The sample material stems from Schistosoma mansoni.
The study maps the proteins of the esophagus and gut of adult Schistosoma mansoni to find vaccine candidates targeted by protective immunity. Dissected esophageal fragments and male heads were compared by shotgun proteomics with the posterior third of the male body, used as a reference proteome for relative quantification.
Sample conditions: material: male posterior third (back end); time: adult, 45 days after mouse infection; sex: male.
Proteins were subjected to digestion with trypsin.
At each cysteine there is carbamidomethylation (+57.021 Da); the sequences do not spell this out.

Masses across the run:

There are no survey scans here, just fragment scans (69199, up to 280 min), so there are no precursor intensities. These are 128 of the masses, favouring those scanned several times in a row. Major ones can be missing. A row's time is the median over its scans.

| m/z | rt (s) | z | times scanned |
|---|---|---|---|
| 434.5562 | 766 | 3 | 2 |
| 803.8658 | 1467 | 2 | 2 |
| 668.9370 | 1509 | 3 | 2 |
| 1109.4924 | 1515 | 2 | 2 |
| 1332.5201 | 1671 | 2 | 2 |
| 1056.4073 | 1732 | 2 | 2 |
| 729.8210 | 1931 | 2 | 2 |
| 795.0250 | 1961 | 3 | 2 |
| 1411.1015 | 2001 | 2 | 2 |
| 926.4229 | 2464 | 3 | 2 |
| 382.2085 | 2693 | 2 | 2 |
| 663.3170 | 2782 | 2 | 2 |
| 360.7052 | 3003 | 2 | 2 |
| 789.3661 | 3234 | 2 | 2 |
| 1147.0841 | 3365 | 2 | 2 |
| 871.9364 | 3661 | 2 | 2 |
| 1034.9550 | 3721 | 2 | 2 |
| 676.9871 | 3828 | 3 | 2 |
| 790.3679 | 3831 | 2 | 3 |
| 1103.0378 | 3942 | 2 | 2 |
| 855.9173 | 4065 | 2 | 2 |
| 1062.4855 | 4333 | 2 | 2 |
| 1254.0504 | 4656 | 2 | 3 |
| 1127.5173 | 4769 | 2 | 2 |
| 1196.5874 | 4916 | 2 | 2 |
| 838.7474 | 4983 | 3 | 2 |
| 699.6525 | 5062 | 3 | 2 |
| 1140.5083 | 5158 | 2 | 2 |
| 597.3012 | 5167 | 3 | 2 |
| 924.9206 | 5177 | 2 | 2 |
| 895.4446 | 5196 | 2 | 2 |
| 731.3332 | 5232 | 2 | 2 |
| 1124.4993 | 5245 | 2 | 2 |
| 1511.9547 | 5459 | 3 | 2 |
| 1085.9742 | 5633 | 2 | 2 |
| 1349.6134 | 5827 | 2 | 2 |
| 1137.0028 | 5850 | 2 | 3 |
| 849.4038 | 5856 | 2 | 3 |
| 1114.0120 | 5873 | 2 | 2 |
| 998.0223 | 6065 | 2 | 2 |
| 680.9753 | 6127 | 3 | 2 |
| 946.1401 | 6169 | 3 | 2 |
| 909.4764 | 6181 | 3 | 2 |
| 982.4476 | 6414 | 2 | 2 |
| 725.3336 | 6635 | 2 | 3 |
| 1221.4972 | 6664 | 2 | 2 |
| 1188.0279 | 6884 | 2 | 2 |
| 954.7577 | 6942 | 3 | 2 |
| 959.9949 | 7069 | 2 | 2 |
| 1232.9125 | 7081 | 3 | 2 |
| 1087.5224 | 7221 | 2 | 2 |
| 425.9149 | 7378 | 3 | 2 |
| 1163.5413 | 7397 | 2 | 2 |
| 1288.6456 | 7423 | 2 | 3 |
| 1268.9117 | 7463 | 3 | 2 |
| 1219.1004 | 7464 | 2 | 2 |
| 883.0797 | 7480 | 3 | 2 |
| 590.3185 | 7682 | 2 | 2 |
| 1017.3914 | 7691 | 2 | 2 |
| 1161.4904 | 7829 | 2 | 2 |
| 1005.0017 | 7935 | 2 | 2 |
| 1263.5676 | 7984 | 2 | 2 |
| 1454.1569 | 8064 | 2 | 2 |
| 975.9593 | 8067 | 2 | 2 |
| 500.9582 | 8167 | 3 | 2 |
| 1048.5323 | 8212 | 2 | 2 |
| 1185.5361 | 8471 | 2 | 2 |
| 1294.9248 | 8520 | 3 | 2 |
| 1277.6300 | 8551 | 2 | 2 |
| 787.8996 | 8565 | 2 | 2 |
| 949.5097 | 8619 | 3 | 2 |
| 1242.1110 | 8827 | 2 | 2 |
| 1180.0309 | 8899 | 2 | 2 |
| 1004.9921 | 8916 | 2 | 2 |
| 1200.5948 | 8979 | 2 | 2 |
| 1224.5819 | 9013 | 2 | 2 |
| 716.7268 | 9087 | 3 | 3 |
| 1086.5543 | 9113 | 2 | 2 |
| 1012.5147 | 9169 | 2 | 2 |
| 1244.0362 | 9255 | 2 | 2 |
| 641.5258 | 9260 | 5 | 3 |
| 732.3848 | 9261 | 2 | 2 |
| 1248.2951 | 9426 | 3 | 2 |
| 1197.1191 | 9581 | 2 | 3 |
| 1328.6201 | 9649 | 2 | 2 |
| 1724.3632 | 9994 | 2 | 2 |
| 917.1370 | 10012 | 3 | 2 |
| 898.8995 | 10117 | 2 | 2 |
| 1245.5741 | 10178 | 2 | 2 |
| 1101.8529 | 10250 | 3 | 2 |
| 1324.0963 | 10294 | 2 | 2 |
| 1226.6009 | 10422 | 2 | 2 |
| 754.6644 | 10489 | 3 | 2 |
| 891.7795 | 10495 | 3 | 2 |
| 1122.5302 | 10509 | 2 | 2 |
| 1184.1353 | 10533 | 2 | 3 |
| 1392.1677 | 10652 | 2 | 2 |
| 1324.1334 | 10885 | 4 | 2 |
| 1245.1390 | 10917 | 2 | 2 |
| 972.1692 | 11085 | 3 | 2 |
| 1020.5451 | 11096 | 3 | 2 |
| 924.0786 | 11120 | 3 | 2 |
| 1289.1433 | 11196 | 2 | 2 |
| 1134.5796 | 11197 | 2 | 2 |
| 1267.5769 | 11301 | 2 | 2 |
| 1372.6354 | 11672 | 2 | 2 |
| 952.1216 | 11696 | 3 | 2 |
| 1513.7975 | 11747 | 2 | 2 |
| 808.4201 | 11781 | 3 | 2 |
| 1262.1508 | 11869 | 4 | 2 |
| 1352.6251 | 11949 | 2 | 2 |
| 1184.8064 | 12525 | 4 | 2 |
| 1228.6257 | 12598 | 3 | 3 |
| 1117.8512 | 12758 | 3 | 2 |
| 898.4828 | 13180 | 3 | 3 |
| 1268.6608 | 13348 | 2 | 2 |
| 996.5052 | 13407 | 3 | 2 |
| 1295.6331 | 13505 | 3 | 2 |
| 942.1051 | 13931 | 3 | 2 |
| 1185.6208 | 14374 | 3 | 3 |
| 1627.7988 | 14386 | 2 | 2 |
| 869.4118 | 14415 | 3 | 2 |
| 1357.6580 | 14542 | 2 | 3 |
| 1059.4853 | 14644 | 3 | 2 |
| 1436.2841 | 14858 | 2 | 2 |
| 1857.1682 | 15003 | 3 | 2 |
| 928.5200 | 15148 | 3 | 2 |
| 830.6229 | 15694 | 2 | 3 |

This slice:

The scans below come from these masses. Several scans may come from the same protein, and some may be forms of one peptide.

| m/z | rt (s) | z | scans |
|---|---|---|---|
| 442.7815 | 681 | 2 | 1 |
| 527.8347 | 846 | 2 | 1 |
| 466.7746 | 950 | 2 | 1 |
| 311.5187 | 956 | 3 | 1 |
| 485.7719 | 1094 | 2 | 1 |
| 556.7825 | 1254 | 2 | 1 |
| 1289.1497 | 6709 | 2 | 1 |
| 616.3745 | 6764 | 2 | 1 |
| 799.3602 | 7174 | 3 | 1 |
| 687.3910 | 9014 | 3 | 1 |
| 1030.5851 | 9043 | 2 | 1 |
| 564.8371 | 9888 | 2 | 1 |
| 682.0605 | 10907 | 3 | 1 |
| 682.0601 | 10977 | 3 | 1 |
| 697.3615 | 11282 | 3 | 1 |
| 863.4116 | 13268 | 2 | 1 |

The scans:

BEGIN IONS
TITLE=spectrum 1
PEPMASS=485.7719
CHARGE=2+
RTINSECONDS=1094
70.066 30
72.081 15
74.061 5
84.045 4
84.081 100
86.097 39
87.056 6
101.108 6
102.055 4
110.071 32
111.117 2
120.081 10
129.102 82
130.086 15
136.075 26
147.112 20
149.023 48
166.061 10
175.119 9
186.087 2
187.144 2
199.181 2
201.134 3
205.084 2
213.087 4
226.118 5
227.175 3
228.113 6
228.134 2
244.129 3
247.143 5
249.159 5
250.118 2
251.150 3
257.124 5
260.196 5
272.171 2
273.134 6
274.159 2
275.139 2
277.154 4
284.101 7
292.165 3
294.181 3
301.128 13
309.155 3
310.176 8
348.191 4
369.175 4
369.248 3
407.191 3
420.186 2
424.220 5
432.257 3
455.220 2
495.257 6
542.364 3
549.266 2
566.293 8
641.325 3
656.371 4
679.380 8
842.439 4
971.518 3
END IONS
Candidate peptides:
  KYIAANYK: very high, 99%
Ion assignments: 84.081 (K-NH3 immonium), 129.102 (y_1-H2O), 86.097 (L/I immonium), 136.075 (Y immonium), 147.112 (y_1), 130.086 (y_1-NH3), 310.176 (y_2), 566.293 (y_5), 679.380 (y_6), 87.056 (N immonium), 101.108 (a_1), 495.257 (y_4), 424.220 (y_3), 257.124 (internal AAN), 842.439 (y_7), 348.191 (internal YIA), 407.191 (y_3-NH3), 292.165 (b_2), 420.186 (internal AANY), 275.139 (b_2-NH3), 274.159 (b_2-H2O), 549.266 (y_5-NH3)

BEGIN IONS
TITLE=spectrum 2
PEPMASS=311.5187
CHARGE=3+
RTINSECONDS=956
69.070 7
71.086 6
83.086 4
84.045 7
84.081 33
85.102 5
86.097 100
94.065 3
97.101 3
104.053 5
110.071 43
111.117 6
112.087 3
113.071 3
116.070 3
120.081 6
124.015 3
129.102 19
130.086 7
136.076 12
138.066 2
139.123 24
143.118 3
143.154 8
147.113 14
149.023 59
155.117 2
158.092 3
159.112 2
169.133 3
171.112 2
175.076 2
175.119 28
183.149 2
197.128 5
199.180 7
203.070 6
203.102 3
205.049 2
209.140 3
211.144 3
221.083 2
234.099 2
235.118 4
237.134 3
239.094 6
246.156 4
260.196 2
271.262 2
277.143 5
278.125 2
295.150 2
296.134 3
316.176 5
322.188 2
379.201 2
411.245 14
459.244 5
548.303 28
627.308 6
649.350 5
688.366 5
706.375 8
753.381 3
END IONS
Candidate peptides:
  LLGTHVHR: very high, 99%
Ion assignments: 86.097 (L/I immonium), 110.071 (H immonium), 548.303 (y_4), 175.119 (y_1), 411.245 (y_3), 706.375 (y_6), 199.180 (a_2), 649.350 (y_5), 688.366 (y_6-H2O), 316.176 (y_5-H2O++), 296.134 (internal GTH), 237.134 (internal HV), 112.087 (R-NH3 immonium), 158.092 (y_1-NH3), 143.118 (internal LG-CO), 209.140 (internal HV-CO), 171.112 (internal LG), 295.150 (y_2-NH3), 278.125 (internal GTH-H2O)

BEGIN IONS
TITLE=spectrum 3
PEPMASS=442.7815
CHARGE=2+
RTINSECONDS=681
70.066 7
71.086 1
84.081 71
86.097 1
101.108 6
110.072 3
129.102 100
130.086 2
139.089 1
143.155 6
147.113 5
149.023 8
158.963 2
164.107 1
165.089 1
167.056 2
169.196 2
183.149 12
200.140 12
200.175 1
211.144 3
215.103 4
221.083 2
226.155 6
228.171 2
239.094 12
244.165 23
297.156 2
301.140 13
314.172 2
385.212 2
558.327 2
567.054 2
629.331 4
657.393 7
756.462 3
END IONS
Candidate peptides:
  KVVDAKPK: very high, 99%
Ion assignments: 129.102 (y_1-H2O), 84.081 (K-NH3 immonium), 244.165 (y_2), 657.393 (y_6), 70.066 (P immonium), 101.108 (a_1), 226.155 (y_2-H2O), 147.113 (y_1), 756.462 (y_7), 211.144 (b_2-NH3), 558.327 (y_5), 228.171 (b_2), 130.086 (y_1-NH3), 200.175 (a_2)

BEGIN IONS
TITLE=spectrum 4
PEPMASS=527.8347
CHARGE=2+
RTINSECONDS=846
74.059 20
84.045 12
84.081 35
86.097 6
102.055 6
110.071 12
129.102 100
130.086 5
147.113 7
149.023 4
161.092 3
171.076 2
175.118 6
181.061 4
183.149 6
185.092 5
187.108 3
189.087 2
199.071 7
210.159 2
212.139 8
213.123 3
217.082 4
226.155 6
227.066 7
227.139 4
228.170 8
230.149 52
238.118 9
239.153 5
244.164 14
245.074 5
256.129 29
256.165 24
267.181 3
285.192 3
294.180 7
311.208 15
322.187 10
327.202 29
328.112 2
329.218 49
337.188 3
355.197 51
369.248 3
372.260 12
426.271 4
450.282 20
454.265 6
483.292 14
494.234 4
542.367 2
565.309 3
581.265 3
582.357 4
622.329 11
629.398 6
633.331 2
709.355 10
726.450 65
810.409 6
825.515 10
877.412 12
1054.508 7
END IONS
Candidate peptides:
  TKVPSAVKPK: very high, 99%
Ion assignments: 129.102 (y_1-H2O), 726.450 (y_7), 230.149 (b_2), 355.197 (internal VPSA), 329.218 (b_3), 84.081 (K-NH3 immonium), 256.129 (internal PSA), 74.059 (a_1), 311.208 (b_3-H2O), 483.292 (internal PSAVK), 244.164 (y_2), 372.260 (y_3), 825.515 (y_8), 238.118 (internal PSA-H2O), 212.139 (b_2-H2O), 147.113 (y_1), 226.155 (y_2-H2O), 629.398 (y_6), 130.086 (y_1-NH3), 227.139 (y_2-NH3), 426.271 (b_4), 213.123 (b_2-NH3), 542.367 (y_5)

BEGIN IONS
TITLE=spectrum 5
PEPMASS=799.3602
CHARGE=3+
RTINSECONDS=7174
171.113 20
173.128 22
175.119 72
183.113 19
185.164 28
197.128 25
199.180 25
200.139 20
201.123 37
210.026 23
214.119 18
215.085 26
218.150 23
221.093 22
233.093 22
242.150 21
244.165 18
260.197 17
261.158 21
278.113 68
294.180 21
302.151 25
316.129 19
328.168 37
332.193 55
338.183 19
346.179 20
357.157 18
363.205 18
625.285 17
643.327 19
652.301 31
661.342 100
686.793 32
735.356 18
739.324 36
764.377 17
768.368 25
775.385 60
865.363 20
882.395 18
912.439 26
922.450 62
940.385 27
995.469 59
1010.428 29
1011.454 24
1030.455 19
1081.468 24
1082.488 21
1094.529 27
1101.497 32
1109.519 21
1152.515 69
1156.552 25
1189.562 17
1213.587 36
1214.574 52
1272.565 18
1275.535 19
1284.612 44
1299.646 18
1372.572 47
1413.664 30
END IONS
Candidate peptides:
  YGGLGNM[+15.9949]CLEAGPHFNPFNQR isolated at M+1: high, 85%
  YGGLGN[+0.9840]M[+15.9949]CLEAGPHFNPFNQR: very low, 10%
Deamidation and a 13C precursor both add about 1 Da.
Ion assignments under the best match: 661.342 (y_5), 175.119 (y_1), 278.113 (b_3), 922.450 (y_7), 775.385 (y_6), 1284.612 (y_11), 1213.587 (y_10), 1413.664 (y_12), 1156.552 (y_9), 221.093 (b_2), 1272.565 (b_13-CH4SO)

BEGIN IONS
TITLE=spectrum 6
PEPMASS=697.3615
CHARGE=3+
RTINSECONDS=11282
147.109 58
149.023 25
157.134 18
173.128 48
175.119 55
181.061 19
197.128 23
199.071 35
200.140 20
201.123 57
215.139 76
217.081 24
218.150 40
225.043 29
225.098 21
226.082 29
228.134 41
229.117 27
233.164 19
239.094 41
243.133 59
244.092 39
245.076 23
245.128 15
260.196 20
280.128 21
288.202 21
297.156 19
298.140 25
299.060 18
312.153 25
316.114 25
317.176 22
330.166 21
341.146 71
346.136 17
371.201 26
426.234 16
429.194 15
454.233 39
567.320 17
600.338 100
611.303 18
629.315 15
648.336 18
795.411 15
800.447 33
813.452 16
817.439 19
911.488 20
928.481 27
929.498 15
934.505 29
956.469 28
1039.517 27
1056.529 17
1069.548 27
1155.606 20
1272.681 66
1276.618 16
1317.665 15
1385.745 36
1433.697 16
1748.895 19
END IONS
Candidate peptides:
  LESLADEIVQDFVLM[+15.9949]HSK: very low, 35%
  LNAESDLTAFVQSLPQDIK isolated at M+1: very low, 20%
Another sequence also explains some of the peaks.
Ion assignments under the best match: 215.139 (a_2), 243.133 (b_2), 371.201 (y_3), 312.153 (b_3-H2O), 330.166 (b_3), 611.303 (b_6-H2O), 629.315 (b_6)

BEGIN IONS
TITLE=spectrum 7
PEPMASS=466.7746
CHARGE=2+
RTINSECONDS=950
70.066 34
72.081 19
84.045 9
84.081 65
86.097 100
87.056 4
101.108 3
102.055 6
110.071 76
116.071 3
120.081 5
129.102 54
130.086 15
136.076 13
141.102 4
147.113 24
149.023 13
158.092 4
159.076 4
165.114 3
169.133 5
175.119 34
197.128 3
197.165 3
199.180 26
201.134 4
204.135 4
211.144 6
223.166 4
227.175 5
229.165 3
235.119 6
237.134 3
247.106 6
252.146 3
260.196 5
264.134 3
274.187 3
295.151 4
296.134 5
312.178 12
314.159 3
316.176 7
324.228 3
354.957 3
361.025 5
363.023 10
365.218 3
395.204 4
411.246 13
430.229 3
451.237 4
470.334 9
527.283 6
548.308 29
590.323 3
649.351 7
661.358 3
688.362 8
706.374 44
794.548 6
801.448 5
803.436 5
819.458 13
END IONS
Same neutral mass as scan 2, at another charge and at about the same time. Shared peaks include that scan's y_1, y_3, y_4, y_5 and y_6.
Candidate peptides:
  LLGTHVHR: very high, 99%
Ion assignments: 86.097 (L/I immonium), 110.071 (H immonium), 706.374 (y_6), 175.119 (y_1), 548.308 (y_4), 199.180 (a_2), 72.081 (V immonium), 819.458 (y_7), 411.246 (y_3), 312.178 (y_2), 688.362 (y_6-H2O), 649.351 (y_5), 316.176 (y_5-H2O++), 296.134 (internal GTH), 227.175 (b_2), 801.448 (y_7-H2O), 159.076 (internal GT), 158.092 (y_1-NH3), 295.151 (y_2-NH3), 395.204 (internal GTHV), 237.134 (internal HV)

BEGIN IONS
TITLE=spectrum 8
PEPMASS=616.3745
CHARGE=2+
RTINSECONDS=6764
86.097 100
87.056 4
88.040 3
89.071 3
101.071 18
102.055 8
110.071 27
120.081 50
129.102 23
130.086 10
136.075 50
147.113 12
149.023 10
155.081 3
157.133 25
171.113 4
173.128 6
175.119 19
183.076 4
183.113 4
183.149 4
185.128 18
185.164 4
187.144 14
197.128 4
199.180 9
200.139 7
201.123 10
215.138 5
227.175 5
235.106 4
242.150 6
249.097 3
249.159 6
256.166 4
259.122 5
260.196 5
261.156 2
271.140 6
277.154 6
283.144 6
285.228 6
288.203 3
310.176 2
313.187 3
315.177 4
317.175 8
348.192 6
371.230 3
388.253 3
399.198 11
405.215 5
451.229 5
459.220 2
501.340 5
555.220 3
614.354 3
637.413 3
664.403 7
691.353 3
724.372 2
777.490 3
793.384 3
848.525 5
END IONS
Candidate peptides:
  ALAQAIYLQIK: very high, 99%
Ion assignments: 86.097 (L/I immonium), 136.075 (Y immonium), 157.133 (a_2), 129.102 (y_1-H2O), 185.128 (b_2), 101.071 (Q immonium), 147.113 (y_1), 130.086 (y_1-NH3), 664.403 (y_5), 348.192 (internal AIY), 242.150 (internal LQ), 249.159 (internal IY-CO), 271.140 (internal AQA), 277.154 (internal IY), 501.340 (y_4), 405.215 (internal YLQ), 848.525 (y_7), 260.196 (y_2), 256.166 (b_3), 313.187 (internal LAQ), 371.230 (y_3-NH3), 777.490 (y_6), 388.253 (y_3)

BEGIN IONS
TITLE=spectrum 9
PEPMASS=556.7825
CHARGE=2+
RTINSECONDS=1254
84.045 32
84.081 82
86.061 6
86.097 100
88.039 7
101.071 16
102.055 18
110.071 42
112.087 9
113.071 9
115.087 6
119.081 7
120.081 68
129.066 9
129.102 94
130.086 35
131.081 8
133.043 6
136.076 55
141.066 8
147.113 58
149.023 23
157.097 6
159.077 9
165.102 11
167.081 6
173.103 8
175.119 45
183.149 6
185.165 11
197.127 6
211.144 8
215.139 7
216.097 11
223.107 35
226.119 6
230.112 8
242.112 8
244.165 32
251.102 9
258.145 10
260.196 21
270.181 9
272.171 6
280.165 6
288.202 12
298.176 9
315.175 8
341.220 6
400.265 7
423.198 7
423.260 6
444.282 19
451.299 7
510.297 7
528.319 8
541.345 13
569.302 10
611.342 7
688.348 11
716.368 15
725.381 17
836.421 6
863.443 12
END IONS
Candidate peptides:
  GTTQNTSYLK: very high, 99%
Ion assignments: 86.097 (L/I immonium), 129.102 (y_1-H2O), 84.081 (K-NH3 immonium), 147.113 (y_1), 136.076 (Y immonium), 130.086 (y_1-NH3), 84.045 (Q-NH3 immonium), 260.196 (y_2), 725.381 (y_6), 101.071 (Q immonium), 159.077 (b_2), 141.066 (b_2-H2O), 242.112 (b_3-H2O), 131.081 (a_2), 611.342 (y_5), 510.297 (y_4), 423.260 (y_3), 836.421 (y_7-NH3)

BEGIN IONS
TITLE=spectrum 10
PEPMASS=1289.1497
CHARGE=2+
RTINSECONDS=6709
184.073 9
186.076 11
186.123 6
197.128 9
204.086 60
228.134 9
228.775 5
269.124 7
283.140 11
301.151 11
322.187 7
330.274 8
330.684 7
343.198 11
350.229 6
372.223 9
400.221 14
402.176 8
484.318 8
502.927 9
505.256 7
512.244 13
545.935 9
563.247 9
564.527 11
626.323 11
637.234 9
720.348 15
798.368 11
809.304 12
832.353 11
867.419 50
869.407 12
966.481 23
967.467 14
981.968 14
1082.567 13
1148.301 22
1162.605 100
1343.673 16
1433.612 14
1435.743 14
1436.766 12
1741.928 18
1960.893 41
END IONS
Candidate peptides:
  VSNVQGTEINATAEPVVFSQEASAK isolated at M+1: high, 85%
Ion assignments: 1162.605 (y_11), 867.419 (y_8), 966.481 (y_9), 720.348 (y_7), 400.221 (b_4), 798.368 (b_8-NH3), 283.140 (b_3-H2O), 301.151 (b_3), 372.223 (a_4), 505.256 (y_5)

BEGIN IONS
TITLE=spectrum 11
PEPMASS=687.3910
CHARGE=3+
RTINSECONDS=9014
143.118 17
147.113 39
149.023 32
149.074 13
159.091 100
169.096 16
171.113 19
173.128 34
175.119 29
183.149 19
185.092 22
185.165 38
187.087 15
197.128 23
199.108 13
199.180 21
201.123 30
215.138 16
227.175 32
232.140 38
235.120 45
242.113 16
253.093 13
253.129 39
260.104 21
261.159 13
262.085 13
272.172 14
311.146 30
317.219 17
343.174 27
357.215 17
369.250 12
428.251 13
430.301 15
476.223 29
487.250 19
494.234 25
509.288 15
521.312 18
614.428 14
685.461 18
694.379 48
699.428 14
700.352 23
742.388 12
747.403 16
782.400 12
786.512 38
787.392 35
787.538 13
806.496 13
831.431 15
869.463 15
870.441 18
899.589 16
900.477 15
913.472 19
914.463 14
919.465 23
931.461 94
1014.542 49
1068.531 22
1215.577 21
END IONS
Candidate peptides:
  TPASHPPVINM[+15.9949]ITAAILAVK: very high, 99%
Ion assignments: 1014.542 (b_10), 147.113 (y_1), 786.512 (y_8), 476.223 (b_5-H2O), 494.234 (b_5), 171.113 (a_2), 685.461 (y_7), 317.219 (y_3), 899.589 (y_9), 430.301 (y_4), 900.477 (b_9), 614.428 (y_6), 199.108 (b_2)

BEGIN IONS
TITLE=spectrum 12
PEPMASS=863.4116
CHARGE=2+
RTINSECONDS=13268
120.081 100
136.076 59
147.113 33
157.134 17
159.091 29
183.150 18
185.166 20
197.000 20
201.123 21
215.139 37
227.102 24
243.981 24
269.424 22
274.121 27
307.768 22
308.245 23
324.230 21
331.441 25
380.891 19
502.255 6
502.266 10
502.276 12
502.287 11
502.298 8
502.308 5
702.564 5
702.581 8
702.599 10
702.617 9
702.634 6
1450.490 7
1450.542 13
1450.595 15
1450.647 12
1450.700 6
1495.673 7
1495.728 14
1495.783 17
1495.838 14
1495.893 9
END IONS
Candidate peptides: none found

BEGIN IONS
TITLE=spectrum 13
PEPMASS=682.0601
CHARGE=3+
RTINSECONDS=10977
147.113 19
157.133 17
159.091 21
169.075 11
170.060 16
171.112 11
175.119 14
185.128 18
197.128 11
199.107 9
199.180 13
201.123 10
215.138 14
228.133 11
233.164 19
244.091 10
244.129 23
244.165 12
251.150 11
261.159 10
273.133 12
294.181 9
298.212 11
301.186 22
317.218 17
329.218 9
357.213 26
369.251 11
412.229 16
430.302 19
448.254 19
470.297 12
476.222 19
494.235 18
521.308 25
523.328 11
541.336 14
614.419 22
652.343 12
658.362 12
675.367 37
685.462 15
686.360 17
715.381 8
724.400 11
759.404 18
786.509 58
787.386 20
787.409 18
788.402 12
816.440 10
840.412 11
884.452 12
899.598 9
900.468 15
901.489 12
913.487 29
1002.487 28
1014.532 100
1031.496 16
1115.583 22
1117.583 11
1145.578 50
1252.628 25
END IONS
Compared with scan 11, this peptide measures about 15.99 Da lighter. The peaks in common include that scan's b_10, y_1, y_3, y_4, y_6, y_7, y_8 and y_9.
Candidate peptides:
  TPASHPPVINMITAAILAVK: very high, 99%
Ion assignments: 1014.532 (b_10), 786.509 (y_8), 1145.578 (b_11), 357.213 (internal ITAA), 521.308 (internal PPVIN), 244.129 (internal TAA), 614.419 (y_6), 476.222 (b_5-H2O), 430.302 (y_4), 147.113 (y_1), 787.409 (b_8), 494.235 (b_5), 317.218 (y_3), 685.462 (y_7), 1117.583 (a_11), 171.112 (a_2), 298.212 (internal AIL), 369.251 (internal AAIL), 899.598 (y_9), 199.107 (b_2), 294.181 (internal PPV)

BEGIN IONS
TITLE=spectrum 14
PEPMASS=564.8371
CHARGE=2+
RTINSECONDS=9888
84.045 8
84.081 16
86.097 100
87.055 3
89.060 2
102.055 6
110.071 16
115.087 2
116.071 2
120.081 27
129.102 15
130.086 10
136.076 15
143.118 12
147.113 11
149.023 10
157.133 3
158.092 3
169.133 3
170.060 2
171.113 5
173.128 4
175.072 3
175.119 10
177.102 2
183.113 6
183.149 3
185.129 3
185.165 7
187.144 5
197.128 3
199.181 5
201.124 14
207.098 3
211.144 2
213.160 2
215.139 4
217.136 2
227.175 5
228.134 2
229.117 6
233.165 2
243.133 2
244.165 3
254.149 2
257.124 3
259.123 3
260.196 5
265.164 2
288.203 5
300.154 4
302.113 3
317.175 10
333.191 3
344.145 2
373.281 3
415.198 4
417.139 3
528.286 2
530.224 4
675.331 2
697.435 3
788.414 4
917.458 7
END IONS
Candidate peptides:
  LDDWLIILK: very high, 99%
Ion assignments: 86.097 (L/I immonium), 84.081 (K-NH3 immonium), 129.102 (y_1-H2O), 201.124 (a_2), 147.113 (y_1), 130.086 (y_1-NH3), 229.117 (b_2), 260.196 (y_2), 530.224 (b_4), 415.198 (internal DWL), 417.139 (internal DDW), 373.281 (y_3), 344.145 (b_3)

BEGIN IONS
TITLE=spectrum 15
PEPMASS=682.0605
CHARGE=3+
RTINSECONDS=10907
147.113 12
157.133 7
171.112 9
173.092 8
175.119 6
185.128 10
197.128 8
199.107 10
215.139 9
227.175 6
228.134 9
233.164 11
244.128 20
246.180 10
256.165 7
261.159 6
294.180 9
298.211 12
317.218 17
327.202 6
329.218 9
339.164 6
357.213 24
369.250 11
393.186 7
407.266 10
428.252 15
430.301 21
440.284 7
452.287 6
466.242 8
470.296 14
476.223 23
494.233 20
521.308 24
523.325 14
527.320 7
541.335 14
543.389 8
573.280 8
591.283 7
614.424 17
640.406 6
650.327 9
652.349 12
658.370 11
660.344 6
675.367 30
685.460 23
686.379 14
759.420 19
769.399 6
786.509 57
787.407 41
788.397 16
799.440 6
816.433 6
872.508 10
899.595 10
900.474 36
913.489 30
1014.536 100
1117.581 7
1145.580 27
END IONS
The same precursor as scan 13. Recurring here: scan 13's b_11, y_1, y_3, y_4, y_6, y_7, y_8 and y_9.
Candidate peptides:
  TPASHPPVINMITAAILAVK: very high, 99%
Ion assignments: 1014.536 (b_10), 786.509 (y_8), 787.407 (b_8), 1145.580 (b_11), 521.308 (internal PPVIN), 357.213 (internal ITAA), 476.223 (b_5-H2O), 685.460 (y_7), 430.301 (y_4), 494.233 (b_5), 244.128 (internal TAA), 614.424 (y_6), 317.218 (y_3), 147.113 (y_1), 652.349 (internal PPVINM), 298.211 (internal AIL), 369.250 (internal AAIL), 899.595 (y_9), 185.128 (internal AI), 246.180 (y_2), 407.266 (internal PPVI), 199.107 (b_2), 294.180 (internal PPV), 215.139 (internal IT), 171.112 (a_2), 228.134 (internal IN), 197.128 (internal PV), 466.242 (a_5), 173.092 (internal TA), 543.389 (y_5), 573.280 (b_6-H2O), 157.133 (internal AI-CO), 256.165 (internal AAI), 393.186 (internal PASH), 1117.581 (a_11), 591.283 (b_6), 339.164 (b_4-H2O), 769.399 (b_8-H2O), 227.175 (internal IL), 327.202 (internal VIN)

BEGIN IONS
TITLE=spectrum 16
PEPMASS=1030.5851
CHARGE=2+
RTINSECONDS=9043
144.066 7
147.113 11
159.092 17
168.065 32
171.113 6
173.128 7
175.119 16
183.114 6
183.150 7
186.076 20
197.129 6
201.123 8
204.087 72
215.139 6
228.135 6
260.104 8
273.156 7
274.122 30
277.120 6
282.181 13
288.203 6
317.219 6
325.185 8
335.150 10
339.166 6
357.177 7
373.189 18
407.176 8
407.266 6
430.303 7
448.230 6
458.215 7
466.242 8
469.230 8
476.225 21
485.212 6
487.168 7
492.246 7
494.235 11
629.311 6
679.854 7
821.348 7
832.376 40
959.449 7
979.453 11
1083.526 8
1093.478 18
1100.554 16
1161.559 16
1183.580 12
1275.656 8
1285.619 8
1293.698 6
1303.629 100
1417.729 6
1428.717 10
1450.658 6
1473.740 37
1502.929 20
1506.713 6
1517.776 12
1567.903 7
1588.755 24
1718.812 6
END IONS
Same neutral mass as scan 11, at another charge and at about the same time. The peaks in common include that scan's b_5, y_1, y_3 and y_4.
Candidate peptides:
  TPASHPPVINM[+15.9949]ITAAILAVK: high, 90%
Ion assignments: 476.225 (b_5-H2O), 1502.929 (y_15-CH4SO), 1517.776 (b_15), 494.235 (b_5), 147.113 (y_1), 466.242 (a_5), 357.177 (b_4), 430.303 (y_4), 339.166 (b_4-H2O), 171.113 (a_2), 317.219 (y_3)

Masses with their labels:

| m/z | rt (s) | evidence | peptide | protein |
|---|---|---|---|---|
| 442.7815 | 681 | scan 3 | KVVDAKPK | Linker histone H1 (G4LZC4) |
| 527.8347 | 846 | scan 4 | TKVPSAVKPK | Linker histone H1 (G4LZC4) |
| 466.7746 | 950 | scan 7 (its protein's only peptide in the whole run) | LLGTHVHR | Extracellular superoxide dismutase [Cu-Zn] (P16026) (rests on one peptide) |
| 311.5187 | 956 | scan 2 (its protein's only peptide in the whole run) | LLGTHVHR | Extracellular superoxide dismutase [Cu-Zn] (P16026) (rests on one peptide) |
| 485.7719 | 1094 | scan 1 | KYIAANYK | Linker histone H1 (G4LZC4) |
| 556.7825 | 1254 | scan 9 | GTTQNTSYLK | PID domain-containing protein (A0A3Q0KLQ8) |
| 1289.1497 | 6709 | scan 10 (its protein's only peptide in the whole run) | VSNVQGTEINATAEPVVFSQEASAK isolated at M+1 | Replication protein A subunit (A0A5K4EZI3) (rests on one peptide) |
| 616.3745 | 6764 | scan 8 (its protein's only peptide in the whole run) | ALAQAIYLQIK | Putative cyclin fold protein (A0A3Q0KSV7) (rests on one peptide) |
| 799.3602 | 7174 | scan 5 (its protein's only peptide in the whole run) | YGGLGNM[+15.9949]CLEAGPHFNPFNQR isolated at M+1 | Extracellular superoxide dismutase [Cu-Zn] (P16026) (rests on one peptide) |
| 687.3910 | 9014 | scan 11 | TPASHPPVINM[+15.9949]ITAAILAVK | Linker histone H1 (G4LZC4) |
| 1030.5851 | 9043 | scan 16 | TPASHPPVINM[+15.9949]ITAAILAVK | Linker histone H1 (G4LZC4) |
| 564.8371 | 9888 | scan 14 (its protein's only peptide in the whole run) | LDDWLIILK | TIP41-like protein (G4VTL9) (rests on one peptide) |
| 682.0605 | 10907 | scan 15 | TPASHPPVINMITAAILAVK | Linker histone H1 (G4LZC4) |
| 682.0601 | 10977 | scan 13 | TPASHPPVINMITAAILAVK | Linker histone H1 (G4LZC4) |
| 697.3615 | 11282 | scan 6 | LESLADEIVQDFVLM[+15.9949]HSK (only a guess) | Transmembrane protein tmp21-related (A0A3Q0KI75), if the peptide is right |
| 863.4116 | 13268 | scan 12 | not assigned | - |

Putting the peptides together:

- Scans 1, 3, 4, 11, 13, 15 and 16: 4 peptides of Linker histone H1 (G4LZC4). These scans cover residues 19-38, 50-57, 100-107 and 113-122 of its 169 residues.
- Scans 2, 5 and 7: 2 peptides of Extracellular superoxide dismutase [Cu-Zn] (P16026). These scans cover residues 72-100 of its 184 residues.